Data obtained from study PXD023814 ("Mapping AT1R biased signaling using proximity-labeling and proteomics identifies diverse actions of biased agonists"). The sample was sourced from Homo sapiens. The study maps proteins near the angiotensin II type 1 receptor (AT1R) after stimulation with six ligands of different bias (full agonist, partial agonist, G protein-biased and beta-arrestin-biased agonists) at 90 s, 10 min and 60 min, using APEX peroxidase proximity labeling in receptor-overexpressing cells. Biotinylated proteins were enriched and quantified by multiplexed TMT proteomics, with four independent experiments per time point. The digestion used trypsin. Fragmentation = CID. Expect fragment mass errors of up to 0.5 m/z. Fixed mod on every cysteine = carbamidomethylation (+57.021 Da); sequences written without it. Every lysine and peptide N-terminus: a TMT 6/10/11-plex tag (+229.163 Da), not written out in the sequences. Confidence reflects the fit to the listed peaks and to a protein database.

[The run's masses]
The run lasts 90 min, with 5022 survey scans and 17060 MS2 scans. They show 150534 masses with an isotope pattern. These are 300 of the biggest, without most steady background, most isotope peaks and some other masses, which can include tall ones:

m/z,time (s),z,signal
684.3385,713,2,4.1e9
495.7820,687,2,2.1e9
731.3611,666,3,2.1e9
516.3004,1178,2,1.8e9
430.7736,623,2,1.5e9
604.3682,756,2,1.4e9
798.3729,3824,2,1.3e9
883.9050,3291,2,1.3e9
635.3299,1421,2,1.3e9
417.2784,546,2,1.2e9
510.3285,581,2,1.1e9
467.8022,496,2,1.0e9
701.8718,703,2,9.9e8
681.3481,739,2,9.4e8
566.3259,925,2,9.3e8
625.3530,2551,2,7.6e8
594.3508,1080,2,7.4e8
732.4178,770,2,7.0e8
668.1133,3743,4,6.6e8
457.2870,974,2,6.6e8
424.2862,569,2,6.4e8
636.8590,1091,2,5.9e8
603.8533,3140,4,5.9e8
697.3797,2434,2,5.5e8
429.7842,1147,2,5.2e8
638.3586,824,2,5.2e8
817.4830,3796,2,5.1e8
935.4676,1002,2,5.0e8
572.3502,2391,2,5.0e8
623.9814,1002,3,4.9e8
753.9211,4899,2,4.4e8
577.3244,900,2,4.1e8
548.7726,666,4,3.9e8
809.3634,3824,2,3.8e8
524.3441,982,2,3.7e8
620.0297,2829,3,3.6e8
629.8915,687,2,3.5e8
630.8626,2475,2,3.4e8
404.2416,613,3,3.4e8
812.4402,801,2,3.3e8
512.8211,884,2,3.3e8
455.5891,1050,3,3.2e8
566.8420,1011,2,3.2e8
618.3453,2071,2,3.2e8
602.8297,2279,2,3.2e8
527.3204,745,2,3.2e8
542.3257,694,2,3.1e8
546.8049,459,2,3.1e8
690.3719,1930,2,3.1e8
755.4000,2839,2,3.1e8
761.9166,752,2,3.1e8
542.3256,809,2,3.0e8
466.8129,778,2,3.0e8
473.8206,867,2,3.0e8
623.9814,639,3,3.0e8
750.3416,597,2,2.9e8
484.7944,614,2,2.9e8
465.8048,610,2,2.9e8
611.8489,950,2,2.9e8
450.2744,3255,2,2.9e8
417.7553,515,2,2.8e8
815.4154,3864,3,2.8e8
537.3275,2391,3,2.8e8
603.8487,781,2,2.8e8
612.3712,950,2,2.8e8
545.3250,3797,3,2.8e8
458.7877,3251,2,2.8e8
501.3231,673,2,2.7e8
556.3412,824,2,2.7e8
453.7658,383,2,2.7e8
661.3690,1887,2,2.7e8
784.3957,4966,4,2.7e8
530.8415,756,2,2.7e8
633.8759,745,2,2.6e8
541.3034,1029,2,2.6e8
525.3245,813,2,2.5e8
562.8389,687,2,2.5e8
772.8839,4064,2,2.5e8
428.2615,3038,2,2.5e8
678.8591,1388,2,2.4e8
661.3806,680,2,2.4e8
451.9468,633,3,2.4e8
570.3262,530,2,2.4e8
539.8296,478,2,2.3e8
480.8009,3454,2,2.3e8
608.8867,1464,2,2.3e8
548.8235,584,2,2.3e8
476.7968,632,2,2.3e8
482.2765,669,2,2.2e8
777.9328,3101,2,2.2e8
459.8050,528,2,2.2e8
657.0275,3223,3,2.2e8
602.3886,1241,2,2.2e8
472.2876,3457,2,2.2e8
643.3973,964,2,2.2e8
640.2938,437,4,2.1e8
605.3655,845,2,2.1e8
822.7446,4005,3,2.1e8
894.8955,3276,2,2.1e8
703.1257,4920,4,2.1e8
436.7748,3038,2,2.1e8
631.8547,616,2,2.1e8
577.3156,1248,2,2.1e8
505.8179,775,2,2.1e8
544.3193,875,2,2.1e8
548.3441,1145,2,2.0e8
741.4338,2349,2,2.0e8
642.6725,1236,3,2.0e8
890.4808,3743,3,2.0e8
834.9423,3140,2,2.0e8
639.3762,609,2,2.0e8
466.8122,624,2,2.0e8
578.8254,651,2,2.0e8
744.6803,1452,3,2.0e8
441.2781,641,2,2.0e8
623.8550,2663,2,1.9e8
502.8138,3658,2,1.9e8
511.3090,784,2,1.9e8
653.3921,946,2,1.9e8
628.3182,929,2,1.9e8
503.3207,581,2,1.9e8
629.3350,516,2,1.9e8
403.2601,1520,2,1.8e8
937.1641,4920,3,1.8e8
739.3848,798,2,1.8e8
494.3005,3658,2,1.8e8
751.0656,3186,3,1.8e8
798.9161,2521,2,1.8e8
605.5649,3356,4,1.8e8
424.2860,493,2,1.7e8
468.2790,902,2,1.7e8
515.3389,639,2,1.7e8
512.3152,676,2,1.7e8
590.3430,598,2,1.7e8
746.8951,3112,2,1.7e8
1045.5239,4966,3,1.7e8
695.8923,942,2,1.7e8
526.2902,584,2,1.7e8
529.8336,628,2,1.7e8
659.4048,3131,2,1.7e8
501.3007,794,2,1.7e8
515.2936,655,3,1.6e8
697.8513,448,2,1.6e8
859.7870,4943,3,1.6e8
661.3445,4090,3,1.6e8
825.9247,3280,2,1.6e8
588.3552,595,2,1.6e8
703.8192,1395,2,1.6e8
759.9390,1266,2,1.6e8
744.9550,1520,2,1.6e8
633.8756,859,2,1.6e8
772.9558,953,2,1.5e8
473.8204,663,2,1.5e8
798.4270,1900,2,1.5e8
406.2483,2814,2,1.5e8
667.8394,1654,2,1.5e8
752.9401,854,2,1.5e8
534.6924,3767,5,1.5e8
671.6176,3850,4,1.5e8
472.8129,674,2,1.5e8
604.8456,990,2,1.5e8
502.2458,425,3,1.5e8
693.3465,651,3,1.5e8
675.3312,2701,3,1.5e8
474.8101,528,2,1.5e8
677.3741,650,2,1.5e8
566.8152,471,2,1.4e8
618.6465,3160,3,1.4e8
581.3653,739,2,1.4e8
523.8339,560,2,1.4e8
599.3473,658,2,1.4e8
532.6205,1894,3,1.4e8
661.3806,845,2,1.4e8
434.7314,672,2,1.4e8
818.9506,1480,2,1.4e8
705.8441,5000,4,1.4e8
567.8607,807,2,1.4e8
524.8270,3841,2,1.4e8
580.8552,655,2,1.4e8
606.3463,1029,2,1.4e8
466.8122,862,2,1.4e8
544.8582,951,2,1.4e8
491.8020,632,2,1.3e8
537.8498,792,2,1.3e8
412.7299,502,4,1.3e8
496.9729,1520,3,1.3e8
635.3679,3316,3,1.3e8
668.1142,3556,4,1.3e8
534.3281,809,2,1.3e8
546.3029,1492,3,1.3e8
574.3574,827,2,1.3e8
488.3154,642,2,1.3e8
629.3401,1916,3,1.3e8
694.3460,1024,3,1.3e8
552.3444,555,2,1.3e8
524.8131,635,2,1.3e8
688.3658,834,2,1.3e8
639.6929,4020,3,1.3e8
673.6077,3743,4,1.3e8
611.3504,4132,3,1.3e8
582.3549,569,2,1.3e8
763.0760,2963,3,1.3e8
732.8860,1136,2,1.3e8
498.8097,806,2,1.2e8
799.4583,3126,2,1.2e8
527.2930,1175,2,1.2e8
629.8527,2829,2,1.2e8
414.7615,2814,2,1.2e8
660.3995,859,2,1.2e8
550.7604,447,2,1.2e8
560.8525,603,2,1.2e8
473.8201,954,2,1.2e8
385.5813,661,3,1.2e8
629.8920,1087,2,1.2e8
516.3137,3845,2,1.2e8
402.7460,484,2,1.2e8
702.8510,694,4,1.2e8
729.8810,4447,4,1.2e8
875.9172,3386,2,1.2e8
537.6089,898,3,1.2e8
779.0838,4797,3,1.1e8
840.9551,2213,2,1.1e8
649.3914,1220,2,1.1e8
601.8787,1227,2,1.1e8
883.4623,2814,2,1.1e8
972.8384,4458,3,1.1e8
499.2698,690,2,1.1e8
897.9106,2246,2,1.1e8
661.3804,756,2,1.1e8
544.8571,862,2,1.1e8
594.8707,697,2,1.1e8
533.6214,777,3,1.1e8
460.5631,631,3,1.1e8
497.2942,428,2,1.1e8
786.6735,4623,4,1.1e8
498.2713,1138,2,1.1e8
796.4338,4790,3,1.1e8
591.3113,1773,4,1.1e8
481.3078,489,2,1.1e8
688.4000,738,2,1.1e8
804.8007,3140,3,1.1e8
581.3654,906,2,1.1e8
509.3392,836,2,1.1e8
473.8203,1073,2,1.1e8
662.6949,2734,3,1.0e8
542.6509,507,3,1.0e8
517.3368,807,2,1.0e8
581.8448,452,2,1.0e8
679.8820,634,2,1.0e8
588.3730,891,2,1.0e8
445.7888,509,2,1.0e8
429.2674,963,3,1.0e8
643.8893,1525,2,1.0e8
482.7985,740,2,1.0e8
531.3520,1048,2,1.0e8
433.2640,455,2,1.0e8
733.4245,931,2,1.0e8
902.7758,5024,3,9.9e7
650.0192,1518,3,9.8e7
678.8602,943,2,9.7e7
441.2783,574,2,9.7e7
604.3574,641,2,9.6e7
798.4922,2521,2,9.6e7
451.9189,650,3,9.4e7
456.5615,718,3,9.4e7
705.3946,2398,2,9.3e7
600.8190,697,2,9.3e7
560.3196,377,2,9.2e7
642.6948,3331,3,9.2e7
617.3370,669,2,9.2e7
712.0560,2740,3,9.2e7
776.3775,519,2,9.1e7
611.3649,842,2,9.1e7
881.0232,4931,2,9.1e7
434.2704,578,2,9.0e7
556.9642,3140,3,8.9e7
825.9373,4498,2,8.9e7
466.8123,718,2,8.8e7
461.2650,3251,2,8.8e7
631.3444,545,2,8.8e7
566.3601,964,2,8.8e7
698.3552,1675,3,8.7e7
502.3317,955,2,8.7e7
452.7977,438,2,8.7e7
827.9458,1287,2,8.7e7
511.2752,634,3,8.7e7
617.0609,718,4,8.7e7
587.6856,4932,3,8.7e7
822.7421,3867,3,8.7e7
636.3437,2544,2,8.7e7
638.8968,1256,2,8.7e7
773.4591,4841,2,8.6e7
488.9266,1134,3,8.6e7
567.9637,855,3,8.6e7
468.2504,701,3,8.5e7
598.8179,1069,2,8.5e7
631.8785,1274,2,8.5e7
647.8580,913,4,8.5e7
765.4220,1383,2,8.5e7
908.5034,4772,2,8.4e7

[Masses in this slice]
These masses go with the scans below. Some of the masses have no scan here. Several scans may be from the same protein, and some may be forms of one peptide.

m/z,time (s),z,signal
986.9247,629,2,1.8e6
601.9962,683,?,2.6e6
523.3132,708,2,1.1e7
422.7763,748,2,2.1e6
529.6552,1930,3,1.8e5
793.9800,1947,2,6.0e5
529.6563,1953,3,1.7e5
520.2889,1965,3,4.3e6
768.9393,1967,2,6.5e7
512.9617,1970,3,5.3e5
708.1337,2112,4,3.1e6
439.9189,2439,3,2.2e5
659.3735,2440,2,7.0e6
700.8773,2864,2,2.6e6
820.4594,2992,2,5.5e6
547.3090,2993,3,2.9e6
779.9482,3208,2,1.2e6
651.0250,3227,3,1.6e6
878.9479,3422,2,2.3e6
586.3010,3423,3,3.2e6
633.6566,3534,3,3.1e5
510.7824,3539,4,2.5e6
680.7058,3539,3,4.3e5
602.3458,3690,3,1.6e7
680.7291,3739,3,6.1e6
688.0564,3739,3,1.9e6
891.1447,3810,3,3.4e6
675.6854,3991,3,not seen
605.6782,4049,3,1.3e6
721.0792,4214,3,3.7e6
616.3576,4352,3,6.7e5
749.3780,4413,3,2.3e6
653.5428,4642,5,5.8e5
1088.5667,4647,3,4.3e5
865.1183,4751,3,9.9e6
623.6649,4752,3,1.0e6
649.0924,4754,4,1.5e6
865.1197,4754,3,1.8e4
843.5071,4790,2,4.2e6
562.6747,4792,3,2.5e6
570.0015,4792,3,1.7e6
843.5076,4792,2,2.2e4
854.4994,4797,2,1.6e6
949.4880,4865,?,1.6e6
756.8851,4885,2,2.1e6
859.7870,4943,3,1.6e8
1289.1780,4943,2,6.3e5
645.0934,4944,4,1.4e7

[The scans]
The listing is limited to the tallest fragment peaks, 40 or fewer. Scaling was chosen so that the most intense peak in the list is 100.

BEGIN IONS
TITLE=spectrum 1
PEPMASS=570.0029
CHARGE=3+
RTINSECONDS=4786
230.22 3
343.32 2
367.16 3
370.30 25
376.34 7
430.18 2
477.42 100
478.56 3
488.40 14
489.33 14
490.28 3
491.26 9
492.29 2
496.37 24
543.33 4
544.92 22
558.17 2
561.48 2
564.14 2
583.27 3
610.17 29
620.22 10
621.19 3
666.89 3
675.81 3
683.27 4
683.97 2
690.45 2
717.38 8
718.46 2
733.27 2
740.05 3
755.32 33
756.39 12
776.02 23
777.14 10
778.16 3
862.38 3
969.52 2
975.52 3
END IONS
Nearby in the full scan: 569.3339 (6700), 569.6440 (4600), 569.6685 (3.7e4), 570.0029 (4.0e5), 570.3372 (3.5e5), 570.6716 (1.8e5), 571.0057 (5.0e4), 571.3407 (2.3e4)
Fragment annotation:
343.32 b1
376.34 y1
430.18 b2
477.42 y6^2
496.37 b7^2
543.33 b3
564.14 precursor-H2O^3
583.27 y8^2
610.17 b9^2
666.89 b10^2
683.27 y10^2
717.38 y4
718.46 y4 isotope
755.32 b5
756.39 b5 isotope
Proposed peptide: ISIPDVDLDLK, carrying a sodium ion in place of a proton (+21.982 Da) at an undetermined site
Estimated confidence: fairly high, 90%
From: Neuroblast differentiation-associated protein AHNAK (AHNAK, Q09666)

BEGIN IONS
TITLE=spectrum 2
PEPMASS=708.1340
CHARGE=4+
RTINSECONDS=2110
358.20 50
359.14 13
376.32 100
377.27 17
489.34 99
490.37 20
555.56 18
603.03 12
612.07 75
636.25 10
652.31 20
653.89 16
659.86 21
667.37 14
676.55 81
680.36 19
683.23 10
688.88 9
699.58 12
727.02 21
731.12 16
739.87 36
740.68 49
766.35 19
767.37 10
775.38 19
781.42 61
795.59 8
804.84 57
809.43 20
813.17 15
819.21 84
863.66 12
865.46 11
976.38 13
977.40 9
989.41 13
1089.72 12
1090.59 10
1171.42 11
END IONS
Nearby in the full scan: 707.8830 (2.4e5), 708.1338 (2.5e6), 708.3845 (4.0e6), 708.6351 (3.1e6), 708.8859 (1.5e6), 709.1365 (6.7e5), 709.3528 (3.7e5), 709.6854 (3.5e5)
Fragment annotation:
358.20 b1
359.14 b1 isotope
376.32 y1
377.27 y1 isotope
489.34 y2
490.37 y2 isotope
652.31 y3
676.55 y12^2
680.36 a5
739.87 b12^2
740.68 y13^2
766.35 y5
767.37 y5 isotope
781.42 a6
795.59 y14-H2O^2
804.84 y14^2
809.43 b6
989.41 b18^2
1089.72 b21^2
1171.42 b22^2
Proposed peptide: QPGPVTN[Deamidated]GQLQQPTTGAASGGYIK
Estimated confidence: medium, 70%
Also possible: QPGPVTNGQ[Deamidated]LQQPTTGAASGGYIK [very low, 10%]; other [very low, 20%]
The fragments leave the site open.
From: Synaptosomal-associated protein 23 (SNAP23, O00161), if the peptide is right

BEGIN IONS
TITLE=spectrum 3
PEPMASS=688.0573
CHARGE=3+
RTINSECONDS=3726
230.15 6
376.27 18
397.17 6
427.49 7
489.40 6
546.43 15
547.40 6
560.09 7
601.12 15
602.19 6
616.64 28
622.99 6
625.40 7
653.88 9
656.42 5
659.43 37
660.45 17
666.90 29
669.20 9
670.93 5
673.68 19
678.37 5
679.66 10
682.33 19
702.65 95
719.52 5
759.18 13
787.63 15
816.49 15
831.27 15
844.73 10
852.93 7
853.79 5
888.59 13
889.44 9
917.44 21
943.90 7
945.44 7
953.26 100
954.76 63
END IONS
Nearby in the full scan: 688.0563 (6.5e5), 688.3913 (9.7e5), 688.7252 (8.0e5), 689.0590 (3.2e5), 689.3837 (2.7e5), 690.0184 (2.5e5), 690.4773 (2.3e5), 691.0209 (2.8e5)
Fragment annotation: no ion series assigned
Proposed peptide: not identified

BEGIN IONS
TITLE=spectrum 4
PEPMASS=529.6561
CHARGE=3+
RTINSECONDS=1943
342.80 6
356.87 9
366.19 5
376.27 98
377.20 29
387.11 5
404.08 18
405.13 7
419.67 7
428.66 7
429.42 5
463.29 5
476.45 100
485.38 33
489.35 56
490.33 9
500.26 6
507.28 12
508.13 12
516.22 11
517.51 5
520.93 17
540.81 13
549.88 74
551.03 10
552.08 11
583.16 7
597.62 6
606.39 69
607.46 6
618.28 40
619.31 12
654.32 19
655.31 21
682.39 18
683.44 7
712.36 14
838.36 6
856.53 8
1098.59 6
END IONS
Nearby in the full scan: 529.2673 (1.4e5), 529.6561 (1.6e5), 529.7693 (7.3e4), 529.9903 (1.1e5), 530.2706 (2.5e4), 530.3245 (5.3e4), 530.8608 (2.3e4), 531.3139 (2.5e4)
Fragment annotation:
356.87 b5^2
366.19 y4^2
376.27 y1
377.20 y1 isotope
419.67 b7-H2O^2
428.66 b7^2
476.45 b8-H2O^2
485.38 b8^2
489.35 y2
490.33 y2 isotope
516.22 b3
540.81 b9-H2O^2
549.88 b9^2
606.39 b10^2
618.28 y3
619.31 y3 isotope
712.36 b5
838.36 b7-H2O
856.53 b7
1098.59 b9
Proposed peptide: GTQPVGSLELK
Estimated confidence: high, 99%
From: Transcription termination factor 2 (TTF2, Q9UNY4)

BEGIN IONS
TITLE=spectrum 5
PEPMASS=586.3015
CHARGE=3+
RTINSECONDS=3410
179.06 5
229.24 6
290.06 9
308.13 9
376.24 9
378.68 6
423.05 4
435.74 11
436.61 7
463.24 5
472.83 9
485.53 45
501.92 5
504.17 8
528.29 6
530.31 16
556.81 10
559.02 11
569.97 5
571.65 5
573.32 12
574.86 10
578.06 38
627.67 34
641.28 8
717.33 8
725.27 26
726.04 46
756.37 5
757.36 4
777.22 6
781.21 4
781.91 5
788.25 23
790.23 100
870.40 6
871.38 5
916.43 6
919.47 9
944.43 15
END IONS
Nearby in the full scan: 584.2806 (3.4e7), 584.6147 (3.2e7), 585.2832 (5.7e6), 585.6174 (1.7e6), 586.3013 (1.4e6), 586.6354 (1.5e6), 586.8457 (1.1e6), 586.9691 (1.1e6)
Fragment annotation:
179.06 y1
290.06 y2-H2O
308.13 y2
435.74 b6^2
485.53 b7^2
504.17 y4
528.29 b3
556.81 y9-H2O^2
559.02 b8^2
627.67 b9^2
641.28 y5
725.27 b11^2
756.37 b5
788.25 y6
790.23 b12^2
870.40 b6
Proposed peptide: LANVENVFHPVEC
Estimated confidence: high, 99%
From: Dystrobrevin alpha (DTNA, Q9Y4J8)

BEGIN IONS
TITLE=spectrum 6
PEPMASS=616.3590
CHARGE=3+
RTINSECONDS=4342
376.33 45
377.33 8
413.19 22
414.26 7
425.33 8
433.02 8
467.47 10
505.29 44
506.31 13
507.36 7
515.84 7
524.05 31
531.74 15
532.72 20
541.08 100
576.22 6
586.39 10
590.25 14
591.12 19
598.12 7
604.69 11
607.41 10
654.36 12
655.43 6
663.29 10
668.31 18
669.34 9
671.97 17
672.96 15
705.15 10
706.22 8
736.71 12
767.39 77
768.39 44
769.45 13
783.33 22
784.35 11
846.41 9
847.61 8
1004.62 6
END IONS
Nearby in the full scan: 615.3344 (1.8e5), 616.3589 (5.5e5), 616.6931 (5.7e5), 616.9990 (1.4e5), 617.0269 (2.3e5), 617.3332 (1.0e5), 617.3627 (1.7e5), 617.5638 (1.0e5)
Fragment annotation:
376.33 y1
377.33 y1 isotope
467.47 b7-H2O^2
505.29 y2
506.31 y2 isotope
524.05 b8-H2O^2
531.74 y7-H2O^2
532.72 b8^2
541.08 y7^2
590.25 b9^2
654.36 b4
655.43 b4 isotope
668.31 y3
669.34 y3 isotope
671.97 b10^2
767.39 b5
768.39 b5 isotope
783.33 y4
784.35 y4 isotope
Proposed peptide: DVPLLPSLDYEK
Estimated confidence: high, 99%
From: LisH domain-containing protein ARMC9 (ARMC9, Q7Z3E5)

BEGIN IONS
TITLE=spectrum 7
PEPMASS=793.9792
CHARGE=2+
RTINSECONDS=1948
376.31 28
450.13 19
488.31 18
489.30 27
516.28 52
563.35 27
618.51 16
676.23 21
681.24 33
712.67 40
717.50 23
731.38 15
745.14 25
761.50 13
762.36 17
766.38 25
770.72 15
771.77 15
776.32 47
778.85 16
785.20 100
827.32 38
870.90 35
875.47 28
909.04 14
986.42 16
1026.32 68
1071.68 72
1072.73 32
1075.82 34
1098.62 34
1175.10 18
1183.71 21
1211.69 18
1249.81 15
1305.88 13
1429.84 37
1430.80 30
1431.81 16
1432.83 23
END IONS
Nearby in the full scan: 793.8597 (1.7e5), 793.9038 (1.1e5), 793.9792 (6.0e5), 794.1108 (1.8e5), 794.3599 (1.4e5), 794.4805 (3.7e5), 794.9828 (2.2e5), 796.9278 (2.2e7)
Same neutral mass as scan 4, at another charge and at about the same time. Shared peaks include scan 4's b3, b9, y1, y2 and y3.
Fragment annotation:
376.31 y1
488.31 a3
489.30 y2
516.28 b3
618.51 y3
731.38 y4
785.20 precursor-H2O^2
875.47 y6
1071.68 y8
1072.73 y8 isotope
1098.62 b9
1183.71 a10
1211.69 b10
Proposed peptide: GTQPVGSLELK
Estimated confidence: high, 99%
From: Transcription termination factor 2 (TTF2, Q9UNY4)

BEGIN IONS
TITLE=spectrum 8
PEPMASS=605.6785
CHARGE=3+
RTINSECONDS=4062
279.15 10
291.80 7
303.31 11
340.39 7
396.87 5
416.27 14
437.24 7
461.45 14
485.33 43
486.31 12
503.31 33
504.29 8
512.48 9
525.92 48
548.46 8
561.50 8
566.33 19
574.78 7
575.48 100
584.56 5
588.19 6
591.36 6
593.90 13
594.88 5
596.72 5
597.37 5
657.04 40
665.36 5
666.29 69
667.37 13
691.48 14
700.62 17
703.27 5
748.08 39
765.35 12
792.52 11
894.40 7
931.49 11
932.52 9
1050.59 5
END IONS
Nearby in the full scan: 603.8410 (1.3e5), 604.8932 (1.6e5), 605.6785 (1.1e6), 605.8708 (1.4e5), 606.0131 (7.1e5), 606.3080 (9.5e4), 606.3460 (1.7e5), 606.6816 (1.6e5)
Fragment annotation:
303.31 y2
416.27 y3
461.45 b7^2
485.33 b3
503.31 y4
504.29 y4 isotope
512.48 y8^2
525.92 b8^2
566.33 b9-H2O^2
575.48 b9^2
657.04 b10^2
666.29 y5
667.37 y5 isotope
691.48 b11-H2O^2
700.62 b11^2
748.08 b12-H2O^2
765.35 y6
792.52 b6
894.40 y7
1050.59 b8
Proposed peptide: AAIPPLEEVYSLQR
Estimated confidence: high, 99%
From: Unconventional myosin-X (MYO10, Q9HD67)

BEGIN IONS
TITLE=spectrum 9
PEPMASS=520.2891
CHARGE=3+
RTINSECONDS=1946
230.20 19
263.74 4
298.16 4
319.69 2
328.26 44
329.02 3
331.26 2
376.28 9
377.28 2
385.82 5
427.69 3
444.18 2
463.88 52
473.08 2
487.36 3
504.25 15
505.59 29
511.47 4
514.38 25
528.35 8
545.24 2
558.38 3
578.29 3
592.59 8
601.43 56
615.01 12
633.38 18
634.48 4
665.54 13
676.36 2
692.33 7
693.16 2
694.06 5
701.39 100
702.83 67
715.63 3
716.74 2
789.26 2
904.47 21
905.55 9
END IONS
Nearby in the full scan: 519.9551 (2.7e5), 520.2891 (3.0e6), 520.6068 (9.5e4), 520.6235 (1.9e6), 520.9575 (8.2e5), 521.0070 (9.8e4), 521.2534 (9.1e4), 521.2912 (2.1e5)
Fragment annotation:
331.26 b1
376.28 y1
377.28 y1 isotope
385.82 y4^2
444.18 b2
463.88 b6^2
487.36 y2-NH3
504.25 y2
514.38 precursor-H2O^3
545.24 b3
558.38 y7^2
592.59 b8^2
615.01 y8^2
633.38 y3
634.48 y3 isotope
676.36 b4
Proposed peptide: TITMLDEQK + a sodium ion in place of a proton (+21.982 Da) (site open)
Estimated confidence: low, 40%
Also possible: other [low, 60%]
From: Synaptosomal-associated protein 23 (SNAP23, O00161), if the peptide is right

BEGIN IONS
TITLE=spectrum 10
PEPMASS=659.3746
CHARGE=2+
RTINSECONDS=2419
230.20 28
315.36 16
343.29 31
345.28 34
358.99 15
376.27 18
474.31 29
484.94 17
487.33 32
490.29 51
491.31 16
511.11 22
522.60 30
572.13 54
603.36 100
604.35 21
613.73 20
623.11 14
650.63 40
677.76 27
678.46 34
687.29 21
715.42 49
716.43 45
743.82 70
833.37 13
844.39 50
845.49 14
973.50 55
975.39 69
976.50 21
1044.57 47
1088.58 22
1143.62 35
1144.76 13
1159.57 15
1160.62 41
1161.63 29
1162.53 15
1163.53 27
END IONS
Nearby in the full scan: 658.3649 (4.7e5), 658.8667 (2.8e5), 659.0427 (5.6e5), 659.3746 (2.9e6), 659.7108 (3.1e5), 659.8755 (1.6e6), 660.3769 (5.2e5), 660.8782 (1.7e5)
Fragment annotation:
315.36 a1
343.29 b1
345.28 y3
474.31 b2 or y4
603.36 b3
604.35 b3 isotope
650.63 precursor-H2O^2
715.42 y6
844.39 y7
845.49 y7 isotope
973.50 b6
975.39 y8
976.50 y8 isotope
1044.57 b7
1143.62 b8
1144.76 b8 isotope
Proposed peptide: LMELQEAVR
Estimated confidence: high, 99%
From: C-Jun-amino-terminal kinase-interacting protein 4 (SPAG9, O60271) (or a close relative)

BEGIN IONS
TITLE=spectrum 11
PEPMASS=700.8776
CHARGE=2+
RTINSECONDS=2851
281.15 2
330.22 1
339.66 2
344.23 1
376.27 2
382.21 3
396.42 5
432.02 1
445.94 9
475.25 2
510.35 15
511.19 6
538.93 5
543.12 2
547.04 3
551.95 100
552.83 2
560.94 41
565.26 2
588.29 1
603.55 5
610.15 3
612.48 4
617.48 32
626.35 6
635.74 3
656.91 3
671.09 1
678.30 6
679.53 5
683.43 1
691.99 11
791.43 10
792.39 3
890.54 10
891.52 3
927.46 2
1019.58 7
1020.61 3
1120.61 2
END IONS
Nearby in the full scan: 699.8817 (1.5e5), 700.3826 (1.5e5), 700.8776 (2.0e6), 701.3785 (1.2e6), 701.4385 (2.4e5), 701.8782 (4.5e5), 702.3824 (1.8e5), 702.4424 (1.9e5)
Fragment annotation:
281.15 y2
382.21 y3
396.42 b5^2
445.94 b6^2
510.35 b7^2
511.19 y4
551.95 b8-H2O^2
560.94 b8^2
565.26 b3
610.15 y5
617.48 b9-H2O^2
626.35 b9^2
678.30 b4
691.99 precursor-H2O^2
791.43 b5
792.39 b5 isotope
890.54 b6
891.52 b6 isotope
1019.58 b7
1020.61 b7 isotope
1120.61 b8
Proposed peptide: PTHIIVETMM
Estimated confidence: high, 99%
From: Sodium- and chloride-dependent taurine transporter (SLC6A6, P31641)

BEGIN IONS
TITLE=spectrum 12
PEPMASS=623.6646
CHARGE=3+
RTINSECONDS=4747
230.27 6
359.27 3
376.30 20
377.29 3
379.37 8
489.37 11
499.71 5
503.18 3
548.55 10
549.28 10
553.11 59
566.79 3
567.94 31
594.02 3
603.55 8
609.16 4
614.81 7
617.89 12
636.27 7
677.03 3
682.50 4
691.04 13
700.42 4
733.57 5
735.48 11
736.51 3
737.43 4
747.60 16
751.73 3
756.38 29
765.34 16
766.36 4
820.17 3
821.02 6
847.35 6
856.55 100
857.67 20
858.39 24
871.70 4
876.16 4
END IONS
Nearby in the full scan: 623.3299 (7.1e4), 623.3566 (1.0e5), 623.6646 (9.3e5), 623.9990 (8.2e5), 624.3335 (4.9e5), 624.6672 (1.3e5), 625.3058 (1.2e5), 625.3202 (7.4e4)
Fragment annotation:
376.30 y1
377.29 y1 isotope
489.37 y2
553.11 y7^2
567.94 b7^2
636.27 b3
691.04 b9^2
735.48 y4
736.51 y4 isotope
747.60 b10^2 or y10-NH3^2
756.38 y10^2
765.34 b4
766.36 b4 isotope
Proposed peptide: EYNEFAEVFLK and a sodium ion in place of a proton (+21.982 Da), position not fixed by the fragments
Estimated confidence: fairly high, 90%
From: Importin-7 (IPO7, O95373)

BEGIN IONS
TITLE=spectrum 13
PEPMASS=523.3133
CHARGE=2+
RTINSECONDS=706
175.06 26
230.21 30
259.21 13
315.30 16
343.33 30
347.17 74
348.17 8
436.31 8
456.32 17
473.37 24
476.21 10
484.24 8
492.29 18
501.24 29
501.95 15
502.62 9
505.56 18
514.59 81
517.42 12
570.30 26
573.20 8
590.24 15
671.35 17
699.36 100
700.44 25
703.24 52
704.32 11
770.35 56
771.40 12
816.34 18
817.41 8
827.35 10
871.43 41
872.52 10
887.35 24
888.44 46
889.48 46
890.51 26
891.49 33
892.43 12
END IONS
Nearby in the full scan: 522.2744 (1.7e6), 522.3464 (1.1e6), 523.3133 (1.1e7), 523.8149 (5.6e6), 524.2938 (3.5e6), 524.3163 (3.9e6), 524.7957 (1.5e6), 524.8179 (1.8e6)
Fragment annotation:
175.06 y1
315.30 a1
343.33 b1 or y6-H2O^2
347.17 y3
456.32 b2
476.21 y4
514.59 precursor-H2O^2
570.30 b3
573.20 y5-NH3
590.24 y5
671.35 a4
699.36 b4
700.44 b4 isotope
703.24 y6
704.32 y6 isotope
770.35 b5
771.40 b5 isotope
871.43 b6
872.52 b6 isotope
Proposed peptide: LLNEATR
Estimated confidence: high, 98%
From: Unconventional myosin-X (MYO10, Q9HD67) (or a close relative)

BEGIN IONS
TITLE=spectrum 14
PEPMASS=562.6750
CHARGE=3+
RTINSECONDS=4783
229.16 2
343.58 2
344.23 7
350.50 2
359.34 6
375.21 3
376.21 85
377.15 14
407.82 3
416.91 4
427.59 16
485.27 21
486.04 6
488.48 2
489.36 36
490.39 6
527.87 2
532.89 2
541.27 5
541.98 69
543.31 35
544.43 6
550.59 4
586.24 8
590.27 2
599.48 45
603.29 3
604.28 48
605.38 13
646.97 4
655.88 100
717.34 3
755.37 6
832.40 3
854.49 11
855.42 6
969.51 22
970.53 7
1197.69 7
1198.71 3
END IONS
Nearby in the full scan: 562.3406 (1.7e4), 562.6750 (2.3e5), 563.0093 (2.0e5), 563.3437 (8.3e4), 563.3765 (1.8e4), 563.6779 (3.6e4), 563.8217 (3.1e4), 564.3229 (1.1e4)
Against scan 1, the neutral mass is about 21.98 Da lighter. Shared peaks include scan 1's b3, b5, y1 and y4. Moved by the same mass, divided by the ion's charge: scan 1's b7^2 to 485.27, b9^2 to 599.48, b10^2 to 655.88.
Fragment annotation:
376.21 y1
377.15 y1 isotope
407.82 y5-H2O^2
416.91 y5^2
427.59 b6^2
485.27 b7^2
489.36 y2
490.39 y2 isotope
541.98 b8^2
543.31 b3
544.43 b3 isotope
586.24 y3-H2O
590.27 b9-H2O^2
599.48 b9^2
604.28 y3
605.38 y3 isotope
646.97 b10-H2O^2
655.88 b10^2
717.34 y4
755.37 b5
832.40 y5
854.49 b6
855.42 b6 isotope
969.51 b7
970.53 b7 isotope
1197.69 b9
1198.71 b9 isotope
Proposed peptide: ISIPDVDLDLK
Estimated confidence: high, 99%
From: Neuroblast differentiation-associated protein AHNAK (AHNAK, Q09666)

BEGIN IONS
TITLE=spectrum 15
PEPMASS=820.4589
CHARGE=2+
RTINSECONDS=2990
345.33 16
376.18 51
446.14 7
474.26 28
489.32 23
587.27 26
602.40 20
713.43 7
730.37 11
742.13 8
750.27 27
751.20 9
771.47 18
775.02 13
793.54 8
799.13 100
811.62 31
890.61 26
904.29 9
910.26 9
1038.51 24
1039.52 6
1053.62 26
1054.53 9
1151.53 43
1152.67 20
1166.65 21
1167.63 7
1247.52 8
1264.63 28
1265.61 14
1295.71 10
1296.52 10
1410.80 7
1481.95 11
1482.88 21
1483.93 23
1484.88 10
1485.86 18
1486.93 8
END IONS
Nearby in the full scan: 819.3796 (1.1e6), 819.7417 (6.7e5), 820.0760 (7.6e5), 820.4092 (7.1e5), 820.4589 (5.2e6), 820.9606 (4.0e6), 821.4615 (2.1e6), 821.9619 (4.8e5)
Fragment annotation:
345.33 b1
376.18 y1
446.14 a2
474.26 b2
489.32 y2
587.27 b3
602.40 y3
713.43 y4-NH3
730.37 y4
750.27 b4
751.20 b4 isotope
811.62 precursor-H2O^2
890.61 y5
910.26 b5
1038.51 b6
1039.52 b6 isotope
1053.62 y6
1054.53 y6 isotope
1151.53 b7
1152.67 b7 isotope
1166.65 y7
1167.63 y7 isotope
1247.52 b8-NH3
1264.63 b8
1265.61 b8 isotope
1295.71 y8
1296.52 y8 isotope
Proposed peptide: DELYCQLIK
Estimated confidence: high, 99%
From: Unconventional myosin-X (MYO10, Q9HD67)

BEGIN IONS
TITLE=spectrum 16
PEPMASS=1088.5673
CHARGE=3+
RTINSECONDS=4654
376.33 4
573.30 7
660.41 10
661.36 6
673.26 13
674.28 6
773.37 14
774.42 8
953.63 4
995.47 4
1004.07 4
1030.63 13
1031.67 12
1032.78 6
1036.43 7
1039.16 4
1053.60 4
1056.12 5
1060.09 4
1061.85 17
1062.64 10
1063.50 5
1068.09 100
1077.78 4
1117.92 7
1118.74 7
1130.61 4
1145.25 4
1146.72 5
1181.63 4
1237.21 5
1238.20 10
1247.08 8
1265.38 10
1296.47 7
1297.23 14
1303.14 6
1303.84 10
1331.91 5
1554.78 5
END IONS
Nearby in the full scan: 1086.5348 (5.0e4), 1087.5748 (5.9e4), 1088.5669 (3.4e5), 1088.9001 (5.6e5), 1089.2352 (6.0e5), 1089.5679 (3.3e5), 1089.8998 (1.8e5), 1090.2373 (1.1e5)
Fragment annotation:
376.33 y1
660.41 y4
673.26 b4
674.28 b4 isotope
773.37 y5
774.42 y5 isotope
953.63 b14^2
1004.07 b15^2
1030.63 y8
1068.09 b16^2
1237.21 b20-H2O^2
1296.47 y21^2
Proposed peptide: ITNDAREDEM[Oxidation]EENLTQVGSILGNLK
Estimated confidence: fairly high, 90%
From: Synaptosomal-associated protein 23 (SNAP23, O00161)

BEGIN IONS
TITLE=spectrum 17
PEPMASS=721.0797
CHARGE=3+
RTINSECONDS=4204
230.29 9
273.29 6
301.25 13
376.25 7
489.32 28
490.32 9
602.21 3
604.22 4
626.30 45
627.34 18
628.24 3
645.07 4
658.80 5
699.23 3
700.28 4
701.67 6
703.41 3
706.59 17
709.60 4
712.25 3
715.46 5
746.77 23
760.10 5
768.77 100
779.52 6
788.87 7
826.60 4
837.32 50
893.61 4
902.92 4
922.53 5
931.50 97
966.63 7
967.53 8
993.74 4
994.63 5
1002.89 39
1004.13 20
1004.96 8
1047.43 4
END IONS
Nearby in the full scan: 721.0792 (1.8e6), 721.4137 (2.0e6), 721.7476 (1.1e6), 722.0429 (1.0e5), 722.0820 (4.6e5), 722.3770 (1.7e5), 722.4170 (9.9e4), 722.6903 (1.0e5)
Fragment annotation: no ion series assigned
Proposed peptide: no confident match

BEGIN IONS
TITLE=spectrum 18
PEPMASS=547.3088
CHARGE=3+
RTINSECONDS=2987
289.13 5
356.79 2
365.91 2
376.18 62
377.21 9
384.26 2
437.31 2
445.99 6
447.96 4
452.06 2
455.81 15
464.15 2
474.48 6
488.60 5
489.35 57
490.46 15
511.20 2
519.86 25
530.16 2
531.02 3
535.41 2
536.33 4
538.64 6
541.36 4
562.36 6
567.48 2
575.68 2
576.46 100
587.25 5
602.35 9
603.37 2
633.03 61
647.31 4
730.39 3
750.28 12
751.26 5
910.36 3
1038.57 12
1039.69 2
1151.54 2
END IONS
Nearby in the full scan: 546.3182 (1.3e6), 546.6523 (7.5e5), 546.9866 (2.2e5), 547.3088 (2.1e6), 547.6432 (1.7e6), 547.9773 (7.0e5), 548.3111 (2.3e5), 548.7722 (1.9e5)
The same neutral mass as scan 15, at another charge and at about the same time. Shared peaks include that scan's b4, b5, b6, b7, y1, y2, y3 and y4.
Fragment annotation:
365.91 y4^2
376.18 y1
377.21 y1 isotope
455.81 b5^2
489.35 y2
490.46 y2 isotope
519.86 b6^2
541.36 precursor-H2O^3
576.46 b7^2
587.25 b3
602.35 y3
603.37 y3 isotope
633.03 b8^2
730.39 y4
750.28 b4
751.26 b4 isotope
910.36 b5
1038.57 b6
1039.69 b6 isotope
1151.54 b7
Proposed peptide: DELYCQLIK
Estimated confidence: high, 99%
From: Unconventional myosin-X (MYO10, Q9HD67)

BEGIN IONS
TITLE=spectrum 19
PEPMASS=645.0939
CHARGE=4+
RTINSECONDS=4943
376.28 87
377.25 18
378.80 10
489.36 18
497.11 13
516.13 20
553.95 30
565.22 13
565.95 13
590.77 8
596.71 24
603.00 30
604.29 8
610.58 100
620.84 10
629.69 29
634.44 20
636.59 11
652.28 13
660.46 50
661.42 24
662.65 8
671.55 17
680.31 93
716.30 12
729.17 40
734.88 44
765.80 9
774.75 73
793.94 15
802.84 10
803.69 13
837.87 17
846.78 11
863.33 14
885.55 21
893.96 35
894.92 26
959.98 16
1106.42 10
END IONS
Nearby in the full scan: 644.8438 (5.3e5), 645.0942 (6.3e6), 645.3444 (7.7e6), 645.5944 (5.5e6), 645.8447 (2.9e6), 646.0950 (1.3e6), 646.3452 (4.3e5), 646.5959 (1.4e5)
Fragment annotation:
376.28 y1
377.25 y1 isotope
489.36 y2
565.22 y9^2
629.69 y10^2
660.46 y4
661.42 y4 isotope
680.31 y11^2
774.75 b11^2
793.94 y13^2 or b12-H2O^2
802.84 b12^2
863.33 b5
893.96 b14-H2O^2
1106.42 b7
Proposed peptide: EDEMEENLTQVGSILGNLK
Estimated confidence: high, 99%
From: Synaptosomal-associated protein 23 (SNAP23, O00161)

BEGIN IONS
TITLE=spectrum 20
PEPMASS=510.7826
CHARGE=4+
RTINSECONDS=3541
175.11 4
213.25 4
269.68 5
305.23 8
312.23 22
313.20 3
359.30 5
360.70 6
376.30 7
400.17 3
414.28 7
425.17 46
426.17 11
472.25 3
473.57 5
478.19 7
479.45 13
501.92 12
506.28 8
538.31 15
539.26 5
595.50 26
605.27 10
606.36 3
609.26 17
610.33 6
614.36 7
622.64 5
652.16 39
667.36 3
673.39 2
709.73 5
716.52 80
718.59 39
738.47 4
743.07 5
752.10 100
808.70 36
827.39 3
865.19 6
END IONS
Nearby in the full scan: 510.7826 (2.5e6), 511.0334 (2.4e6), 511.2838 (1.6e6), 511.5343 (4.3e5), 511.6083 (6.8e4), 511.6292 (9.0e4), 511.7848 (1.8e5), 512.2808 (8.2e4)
Fragment annotation:
175.11 y1
213.25 y3^2
269.68 y4^2
305.23 y5^2
312.23 y2
359.30 b1
425.17 y3
478.19 a2
479.45 y12^3
506.28 b2
538.31 y4
595.50 b8^2
605.27 b3
606.36 b3 isotope
609.26 y5
610.33 y5 isotope
652.16 b9^2
716.52 b10^2
718.59 y12^2
738.47 y6
752.10 b11^2
808.70 b12^2
Proposed peptide: EFVPSRDEIEALIHR
Estimated confidence: high, 99%
From: Unconventional myosin-X (MYO10, Q9HD67)

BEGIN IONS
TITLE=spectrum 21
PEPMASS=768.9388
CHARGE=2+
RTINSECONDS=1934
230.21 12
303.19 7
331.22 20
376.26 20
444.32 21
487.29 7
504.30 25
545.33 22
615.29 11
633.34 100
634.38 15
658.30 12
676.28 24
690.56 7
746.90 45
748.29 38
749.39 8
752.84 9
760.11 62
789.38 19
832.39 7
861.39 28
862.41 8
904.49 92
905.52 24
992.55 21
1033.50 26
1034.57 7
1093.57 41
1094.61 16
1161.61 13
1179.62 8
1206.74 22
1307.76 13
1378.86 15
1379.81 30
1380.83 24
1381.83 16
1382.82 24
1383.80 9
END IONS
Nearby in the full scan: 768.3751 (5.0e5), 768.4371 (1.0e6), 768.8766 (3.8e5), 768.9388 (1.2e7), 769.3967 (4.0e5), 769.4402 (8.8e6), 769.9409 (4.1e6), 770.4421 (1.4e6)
Fragment annotation:
303.19 a1
331.22 b1
376.26 y1
444.32 b2
487.29 y2-NH3
504.30 y2
545.33 b3
615.29 y3-H2O
633.34 y3
634.38 y3 isotope
658.30 b4-H2O
676.28 b4
748.29 y4
749.39 y4 isotope
760.11 precursor-H2O^2
789.38 b5
861.39 y5
862.41 y5 isotope
904.49 b6
905.52 b6 isotope
992.55 y6
1033.50 b7
1034.57 b7 isotope
1093.57 y7
1094.61 y7 isotope
1161.61 b8
1206.74 y8
Proposed peptide: TITMLDEQK
Estimated confidence: high, 99%
From: Synaptosomal-associated protein 23 (SNAP23, O00161)

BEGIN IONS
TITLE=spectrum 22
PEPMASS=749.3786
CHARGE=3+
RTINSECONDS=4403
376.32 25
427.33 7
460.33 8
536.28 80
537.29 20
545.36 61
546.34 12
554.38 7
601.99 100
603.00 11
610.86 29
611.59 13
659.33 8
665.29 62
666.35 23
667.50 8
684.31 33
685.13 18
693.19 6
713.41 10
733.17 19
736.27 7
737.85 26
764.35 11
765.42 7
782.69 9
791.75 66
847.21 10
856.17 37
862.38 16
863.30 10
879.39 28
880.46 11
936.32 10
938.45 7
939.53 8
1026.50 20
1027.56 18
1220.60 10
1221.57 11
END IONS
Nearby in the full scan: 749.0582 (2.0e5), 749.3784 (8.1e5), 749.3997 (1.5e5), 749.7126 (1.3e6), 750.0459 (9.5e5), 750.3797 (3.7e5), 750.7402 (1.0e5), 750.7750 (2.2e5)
Fragment annotation:
376.32 y1
460.33 b6^2
536.28 y2
537.29 y2 isotope
545.36 b8-H2O^2 or b2
554.38 b8^2
601.99 b9-H2O^2
610.86 b9^2
665.29 y3
666.35 y3 isotope
684.31 b10^2
693.19 y10^2
764.35 y4
791.75 b12^2
856.17 b13^2
862.38 b5
863.30 b5 isotope
879.39 y5
880.46 y5 isotope
1026.50 y6
1220.60 b9
Proposed peptide: EWPGYGSTLFDVECK
Estimated confidence: high, 99%
From: Unconventional myosin-X (MYO10, Q9HD67)

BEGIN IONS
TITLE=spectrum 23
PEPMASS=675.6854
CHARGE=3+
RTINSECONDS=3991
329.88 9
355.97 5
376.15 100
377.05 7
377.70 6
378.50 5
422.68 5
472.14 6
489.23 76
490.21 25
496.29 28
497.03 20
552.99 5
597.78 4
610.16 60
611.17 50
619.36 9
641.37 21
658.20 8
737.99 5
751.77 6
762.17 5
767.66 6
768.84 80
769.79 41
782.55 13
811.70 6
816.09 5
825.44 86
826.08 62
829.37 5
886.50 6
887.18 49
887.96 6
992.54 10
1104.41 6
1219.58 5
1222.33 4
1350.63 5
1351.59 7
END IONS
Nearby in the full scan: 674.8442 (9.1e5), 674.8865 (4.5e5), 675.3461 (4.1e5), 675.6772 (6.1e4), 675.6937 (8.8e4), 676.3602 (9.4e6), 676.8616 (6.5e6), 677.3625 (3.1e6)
Fragment annotation:
376.15 y1
377.05 y1 isotope
489.23 y2
490.21 y2 isotope
496.29 b6^2
552.99 b7^2
610.16 b8^2
768.84 b10^2
825.44 b11^2
1104.41 b7
1219.58 b8
1350.63 b9
Proposed peptide: VEEEQM[Oxidation]LDMWIK
Estimated confidence: fairly high, 90%
From: Unconventional myosin-X (MYO10, Q9HD67)

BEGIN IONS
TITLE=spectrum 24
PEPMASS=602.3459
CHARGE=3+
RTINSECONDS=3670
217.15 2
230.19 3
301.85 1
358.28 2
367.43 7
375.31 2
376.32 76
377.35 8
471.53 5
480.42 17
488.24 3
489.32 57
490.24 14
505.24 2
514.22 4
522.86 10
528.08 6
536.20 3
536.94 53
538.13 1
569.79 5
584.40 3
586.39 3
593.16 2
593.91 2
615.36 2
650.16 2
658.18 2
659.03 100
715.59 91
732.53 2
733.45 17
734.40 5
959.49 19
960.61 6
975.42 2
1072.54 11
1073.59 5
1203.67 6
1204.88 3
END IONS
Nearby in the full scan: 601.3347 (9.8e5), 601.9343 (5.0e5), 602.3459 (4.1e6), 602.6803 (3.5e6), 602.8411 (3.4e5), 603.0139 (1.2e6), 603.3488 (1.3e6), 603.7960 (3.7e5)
Fragment annotation:
376.32 y1
480.42 y6^2 or b6^2
536.94 y7^2
715.59 b10^2
733.45 b4
734.40 b4 isotope
959.49 y6 or b6
1072.54 y7
1073.59 y7 isotope
Proposed peptide: M[Oxidation]IENLLDLNQK
Estimated confidence: fairly high, 90%
From: Isoform 3 of Bridge-like lipid transfer protein family member 2 (BLTP2, Q14667-3)

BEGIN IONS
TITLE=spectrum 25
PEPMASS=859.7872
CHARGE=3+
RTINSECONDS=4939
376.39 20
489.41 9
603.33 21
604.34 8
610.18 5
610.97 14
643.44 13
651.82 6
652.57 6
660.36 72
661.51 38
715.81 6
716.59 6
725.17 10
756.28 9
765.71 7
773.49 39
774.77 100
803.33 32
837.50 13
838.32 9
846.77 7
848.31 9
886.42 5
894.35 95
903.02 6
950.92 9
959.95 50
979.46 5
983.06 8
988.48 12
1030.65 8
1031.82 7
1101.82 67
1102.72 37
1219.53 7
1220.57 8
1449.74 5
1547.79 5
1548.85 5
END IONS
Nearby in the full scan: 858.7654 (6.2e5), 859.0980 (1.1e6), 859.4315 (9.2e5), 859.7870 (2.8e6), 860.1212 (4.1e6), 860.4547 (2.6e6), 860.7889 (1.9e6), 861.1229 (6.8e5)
The same neutral mass as scan 19, in a different charge state and at about the same time. Shared peaks include that scan's b11^2, b12^2, y1, y2 and y4.
Fragment annotation:
376.39 y1
489.41 y2
603.33 b3 or y3
643.44 y4-NH3
651.82 b9-H2O^2
660.36 y4
661.51 y4 isotope
715.81 b10-H2O^2
725.17 b10^2
773.49 y5
774.77 b11^2
803.33 b12^2
837.50 b13-H2O^2
903.02 b14^2
950.92 b15-H2O^2 or b15-NH3^2
959.95 b15^2
1030.65 y8
1101.82 b18^2
1219.53 b8
1547.79 b11
1548.85 b11 isotope
Proposed peptide: EDEMEENLTQVGSILGNLK
Estimated confidence: fairly high, 90%
From: Synaptosomal-associated protein 23 (SNAP23, O00161)

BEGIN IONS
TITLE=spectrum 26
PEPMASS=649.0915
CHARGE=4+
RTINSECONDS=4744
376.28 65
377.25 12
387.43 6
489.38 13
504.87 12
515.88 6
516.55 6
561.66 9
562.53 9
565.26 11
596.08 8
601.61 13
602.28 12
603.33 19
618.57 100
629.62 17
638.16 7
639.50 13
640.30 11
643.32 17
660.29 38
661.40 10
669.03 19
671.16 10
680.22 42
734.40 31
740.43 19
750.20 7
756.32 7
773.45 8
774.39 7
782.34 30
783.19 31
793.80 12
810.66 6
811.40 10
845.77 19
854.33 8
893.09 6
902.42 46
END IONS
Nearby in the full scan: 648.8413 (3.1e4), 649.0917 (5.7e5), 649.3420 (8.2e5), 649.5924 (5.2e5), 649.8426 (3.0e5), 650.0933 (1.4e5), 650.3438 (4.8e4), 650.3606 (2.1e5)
Against scan 19, this peptide measures about 15.99 Da heavier. The peaks in common include that scan's y1, y2, y4, y9^2, y10^2 and y11^2. Moved by the same mass, divided by the ion's charge: scan 19's b11^2 to 782.34.
Fragment annotation:
376.28 y1
377.25 y1 isotope
387.43 y5^2
489.38 y2
515.88 y8^2
565.26 y9^2
603.33 b3 or y3
629.62 y10^2
660.29 y4
661.40 y4 isotope
669.03 b9^2
680.22 y11^2
750.20 b4
773.45 y5
782.34 b11^2
793.80 y13^2
854.33 b13^2
Proposed peptide: EDEM[Oxidation]EENLTQVGSILGNLK
Estimated confidence: high, 99%
From: Synaptosomal-associated protein 23 (SNAP23, O00161)

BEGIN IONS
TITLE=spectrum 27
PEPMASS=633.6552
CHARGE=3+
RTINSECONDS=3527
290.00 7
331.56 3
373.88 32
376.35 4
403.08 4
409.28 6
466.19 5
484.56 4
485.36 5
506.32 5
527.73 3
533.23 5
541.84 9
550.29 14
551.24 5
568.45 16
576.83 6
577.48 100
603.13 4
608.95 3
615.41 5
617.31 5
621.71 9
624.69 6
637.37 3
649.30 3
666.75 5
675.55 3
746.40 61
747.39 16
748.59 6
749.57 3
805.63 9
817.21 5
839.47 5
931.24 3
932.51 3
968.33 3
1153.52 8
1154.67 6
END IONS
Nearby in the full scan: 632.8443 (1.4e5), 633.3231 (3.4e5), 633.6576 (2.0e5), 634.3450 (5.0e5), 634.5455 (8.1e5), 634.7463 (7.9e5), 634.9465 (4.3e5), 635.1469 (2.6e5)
Fragment annotation:
290.00 y2
373.88 y6^2
403.08 y3
409.28 y7^2
466.19 y8^2
506.32 b2
541.84 b7^2
550.29 y4
551.24 y4 isotope
568.45 b8-H2O^2
577.48 b8^2
637.37 b3
649.30 y5
675.55 b10^2
746.40 y6
747.39 y6 isotope
805.63 b12^2
839.47 b5
968.33 b6
1153.52 b8
1154.67 b8 isotope
Proposed peptide: YLMSDENAPVFLDR
Estimated confidence: high, 99%
From: 1-phosphatidylinositol 4,5-bisphosphate phosphodiesterase beta-4 (PLCB4, Q15147)

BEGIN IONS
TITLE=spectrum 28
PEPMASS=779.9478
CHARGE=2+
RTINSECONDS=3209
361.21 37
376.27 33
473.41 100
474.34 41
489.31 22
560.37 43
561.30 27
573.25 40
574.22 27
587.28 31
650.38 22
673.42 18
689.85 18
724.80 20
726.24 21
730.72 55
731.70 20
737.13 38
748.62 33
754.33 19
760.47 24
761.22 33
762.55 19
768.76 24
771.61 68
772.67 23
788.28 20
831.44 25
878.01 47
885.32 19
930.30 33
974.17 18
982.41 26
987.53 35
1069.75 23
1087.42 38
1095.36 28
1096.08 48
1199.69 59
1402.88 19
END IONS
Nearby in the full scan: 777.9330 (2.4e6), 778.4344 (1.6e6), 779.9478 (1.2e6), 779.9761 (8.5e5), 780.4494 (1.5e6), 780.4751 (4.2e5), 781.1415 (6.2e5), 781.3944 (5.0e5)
Fragment annotation:
361.21 b1
376.27 y1
473.41 y2
474.34 y2 isotope
573.25 b3
987.53 b7
Proposed peptide: MPDVDISVPK
Estimated confidence: low, 60%
Also possible: other [low, 40%]
From: Neuroblast differentiation-associated protein AHNAK (AHNAK, Q09666), if the peptide is right

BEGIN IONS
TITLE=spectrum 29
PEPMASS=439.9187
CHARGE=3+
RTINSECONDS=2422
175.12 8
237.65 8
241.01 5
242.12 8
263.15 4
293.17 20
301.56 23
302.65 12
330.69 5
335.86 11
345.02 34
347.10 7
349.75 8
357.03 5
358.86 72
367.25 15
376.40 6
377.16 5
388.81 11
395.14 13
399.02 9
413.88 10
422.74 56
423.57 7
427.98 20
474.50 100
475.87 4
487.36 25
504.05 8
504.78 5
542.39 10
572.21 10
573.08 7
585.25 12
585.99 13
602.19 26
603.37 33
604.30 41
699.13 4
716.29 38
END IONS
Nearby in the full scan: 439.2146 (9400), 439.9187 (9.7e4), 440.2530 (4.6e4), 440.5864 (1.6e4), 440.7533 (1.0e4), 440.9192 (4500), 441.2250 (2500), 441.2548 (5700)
Fragment annotation:
175.12 y1
301.56 y5^2
345.02 y3
358.86 b4^2
413.88 b5-H2O^2 or y7-H2O^2
422.74 y7^2 or b5^2
474.50 y4 or b2
487.36 b6^2
572.21 b8^2
585.25 b3-H2O or y5-NH3
602.19 y5
603.37 b3
716.29 b4
Proposed peptide: LMELQEAVR
Estimated confidence: high, 99%
From: C-Jun-amino-terminal kinase-interacting protein 4 (SPAG9, O60271) (or a close relative)

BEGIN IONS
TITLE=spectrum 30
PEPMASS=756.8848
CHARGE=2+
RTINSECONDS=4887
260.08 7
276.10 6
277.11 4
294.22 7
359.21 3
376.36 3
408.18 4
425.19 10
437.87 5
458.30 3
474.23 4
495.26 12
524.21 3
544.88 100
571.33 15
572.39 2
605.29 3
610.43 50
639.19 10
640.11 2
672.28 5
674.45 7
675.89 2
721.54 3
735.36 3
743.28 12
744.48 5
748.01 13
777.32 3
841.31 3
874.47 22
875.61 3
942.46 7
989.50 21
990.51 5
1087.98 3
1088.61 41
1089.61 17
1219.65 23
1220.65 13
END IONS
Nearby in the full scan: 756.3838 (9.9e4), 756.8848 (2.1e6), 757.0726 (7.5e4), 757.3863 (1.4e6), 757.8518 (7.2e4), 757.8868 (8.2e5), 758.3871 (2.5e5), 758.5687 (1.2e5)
Fragment annotation:
276.10 y2-H2O
294.22 y2
359.21 b1
408.18 y3-NH3
425.19 y3
458.30 b2
524.21 y4
571.33 b3
572.39 b3 isotope
639.19 y5
640.11 y5 isotope
672.28 b4
743.28 b5
744.48 b5 isotope
748.01 precursor-H2O^2
841.31 y7
874.47 b6
875.61 b6 isotope
942.46 y8
989.50 b7
990.51 b7 isotope
1088.61 b8
1089.61 b8 isotope
1219.65 b9
1220.65 b9 isotope
Proposed peptide: EVITAMDVMQF
Estimated confidence: high, 99%
From: Unconventional myosin-X (MYO10, Q9HD67)

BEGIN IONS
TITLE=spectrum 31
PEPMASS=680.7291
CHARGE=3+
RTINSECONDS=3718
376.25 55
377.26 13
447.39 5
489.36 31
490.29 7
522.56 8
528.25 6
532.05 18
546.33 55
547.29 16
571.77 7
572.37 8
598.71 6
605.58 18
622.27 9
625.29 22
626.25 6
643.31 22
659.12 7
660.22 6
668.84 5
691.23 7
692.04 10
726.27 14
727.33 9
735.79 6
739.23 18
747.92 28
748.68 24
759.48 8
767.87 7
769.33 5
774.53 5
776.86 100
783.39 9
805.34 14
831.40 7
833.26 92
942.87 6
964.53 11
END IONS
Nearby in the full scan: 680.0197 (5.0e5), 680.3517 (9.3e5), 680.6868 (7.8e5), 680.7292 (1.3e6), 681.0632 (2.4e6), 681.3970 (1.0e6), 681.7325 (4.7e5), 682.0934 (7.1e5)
Fragment annotation:
376.25 y1
377.26 y1 isotope
489.36 y2
490.29 y2 isotope
546.33 y3
547.29 y3 isotope
571.77 y9-H2O^2
605.58 b10^2
625.29 b4
626.25 b4 isotope
691.23 b12^2
726.27 b5
747.92 b13^2
774.53 y5
776.86 b14^2
783.39 b6
831.40 y6
833.26 b15^2
Proposed peptide: GPQITGPSLEGDLGLK
Estimated confidence: high, 99%
From: Neuroblast differentiation-associated protein AHNAK (AHNAK, Q09666)

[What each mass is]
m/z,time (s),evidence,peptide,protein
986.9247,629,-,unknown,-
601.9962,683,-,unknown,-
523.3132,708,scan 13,LLNEATR,MYO10 (or a close relative)
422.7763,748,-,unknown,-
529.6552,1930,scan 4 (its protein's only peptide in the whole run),GTQPVGSLELK,TTF2 (rests on one peptide)
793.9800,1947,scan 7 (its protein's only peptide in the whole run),GTQPVGSLELK,TTF2 (rests on one peptide)
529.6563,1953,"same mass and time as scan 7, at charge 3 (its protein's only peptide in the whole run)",GTQPVGSLELK,TTF2 (rests on one peptide)
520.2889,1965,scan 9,"TITMLDEQK and a sodium ion in place of a proton (+21.982 Da), position not fixed by the fragments (only a guess)","SNAP23, if the peptide is right"
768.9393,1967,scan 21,TITMLDEQK,SNAP23
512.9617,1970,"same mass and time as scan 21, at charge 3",TITMLDEQK,SNAP23
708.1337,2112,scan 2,QPGPVTN[Deamidated]GQLQQPTTGAASGGYIK (uncertain),"SNAP23, if the peptide is right"
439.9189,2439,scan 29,LMELQEAVR,SPAG9 (or a close relative)
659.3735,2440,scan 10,LMELQEAVR,SPAG9 (or a close relative)
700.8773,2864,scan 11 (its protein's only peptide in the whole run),PTHIIVETMM,SLC6A6 (rests on one peptide)
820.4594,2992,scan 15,DELYCQLIK,MYO10
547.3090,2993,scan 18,DELYCQLIK,MYO10
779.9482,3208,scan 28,MPDVDISVPK (uncertain),"AHNAK, if the peptide is right"
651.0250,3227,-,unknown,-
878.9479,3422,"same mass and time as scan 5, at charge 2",LANVENVFHPVEC,DTNA
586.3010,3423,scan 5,LANVENVFHPVEC,DTNA
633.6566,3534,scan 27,YLMSDENAPVFLDR,PLCB4
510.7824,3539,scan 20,EFVPSRDEIEALIHR,MYO10
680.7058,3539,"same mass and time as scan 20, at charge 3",EFVPSRDEIEALIHR,MYO10
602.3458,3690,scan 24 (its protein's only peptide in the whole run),M[Oxidation]IENLLDLNQK,BLTP2 (rests on one peptide)
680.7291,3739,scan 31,GPQITGPSLEGDLGLK,AHNAK
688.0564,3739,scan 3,unknown,-
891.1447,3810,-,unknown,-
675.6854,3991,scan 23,VEEEQM[Oxidation]LDMWIK,MYO10
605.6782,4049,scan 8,AAIPPLEEVYSLQR,MYO10
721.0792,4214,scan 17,unknown,-
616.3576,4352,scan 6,DVPLLPSLDYEK,ARMC9
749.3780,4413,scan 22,EWPGYGSTLFDVECK,MYO10
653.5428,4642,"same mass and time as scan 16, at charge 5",ITNDAREDEM[Oxidation]EENLTQVGSILGNLK,SNAP23
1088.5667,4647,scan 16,ITNDAREDEM[Oxidation]EENLTQVGSILGNLK,SNAP23
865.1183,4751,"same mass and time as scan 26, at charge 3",EDEM[Oxidation]EENLTQVGSILGNLK,SNAP23
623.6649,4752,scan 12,EYNEFAEVFLK + a sodium ion in place of a proton (+21.982 Da) (site open),IPO7
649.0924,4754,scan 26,EDEM[Oxidation]EENLTQVGSILGNLK,SNAP23
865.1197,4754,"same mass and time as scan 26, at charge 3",EDEM[Oxidation]EENLTQVGSILGNLK,SNAP23
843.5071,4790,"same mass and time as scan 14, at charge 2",ISIPDVDLDLK,AHNAK
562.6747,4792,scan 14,ISIPDVDLDLK,AHNAK
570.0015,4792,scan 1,"ISIPDVDLDLK plus a sodium ion in place of a proton (+21.982 Da), site not determined",AHNAK
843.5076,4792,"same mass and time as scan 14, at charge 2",ISIPDVDLDLK,AHNAK
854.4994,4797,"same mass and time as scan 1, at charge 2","ISIPDVDLDLK and a sodium ion in place of a proton (+21.982 Da), position not fixed by the fragments",AHNAK
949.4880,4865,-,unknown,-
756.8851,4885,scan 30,EVITAMDVMQF,MYO10
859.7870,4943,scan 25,EDEMEENLTQVGSILGNLK,SNAP23
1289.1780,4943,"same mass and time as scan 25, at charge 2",EDEMEENLTQVGSILGNLK,SNAP23
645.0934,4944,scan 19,EDEMEENLTQVGSILGNLK,SNAP23

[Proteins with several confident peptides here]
- Scans 1, 14 and 31: 2 peptides of Neuroblast differentiation-associated protein AHNAK (AHNAK, Q09666). These scans cover residues 372-387 and 4849-4859 of its 5890 residues. Scan 28 may belong here too.
- Scans 8, 13, 15, 18, 20, 22, 23 and 30: 7 peptides of Unconventional myosin-X (MYO10, Q9HD67). These scans cover residues 308-318, 1481-1487, 1604-1612, 1683-1697, 1846-1859, 1903-1914 and 1949-1963 of its 2058 residues. 1 of the peptides could also come from a close relative.
- Scans 16, 19, 21, 25 and 26: 3 peptides of Synaptosomal-associated protein 23 (SNAP23, O00161). These scans cover residues 41-49 and 143-167 of its 211 residues. Scans 2 and 9 may belong here too.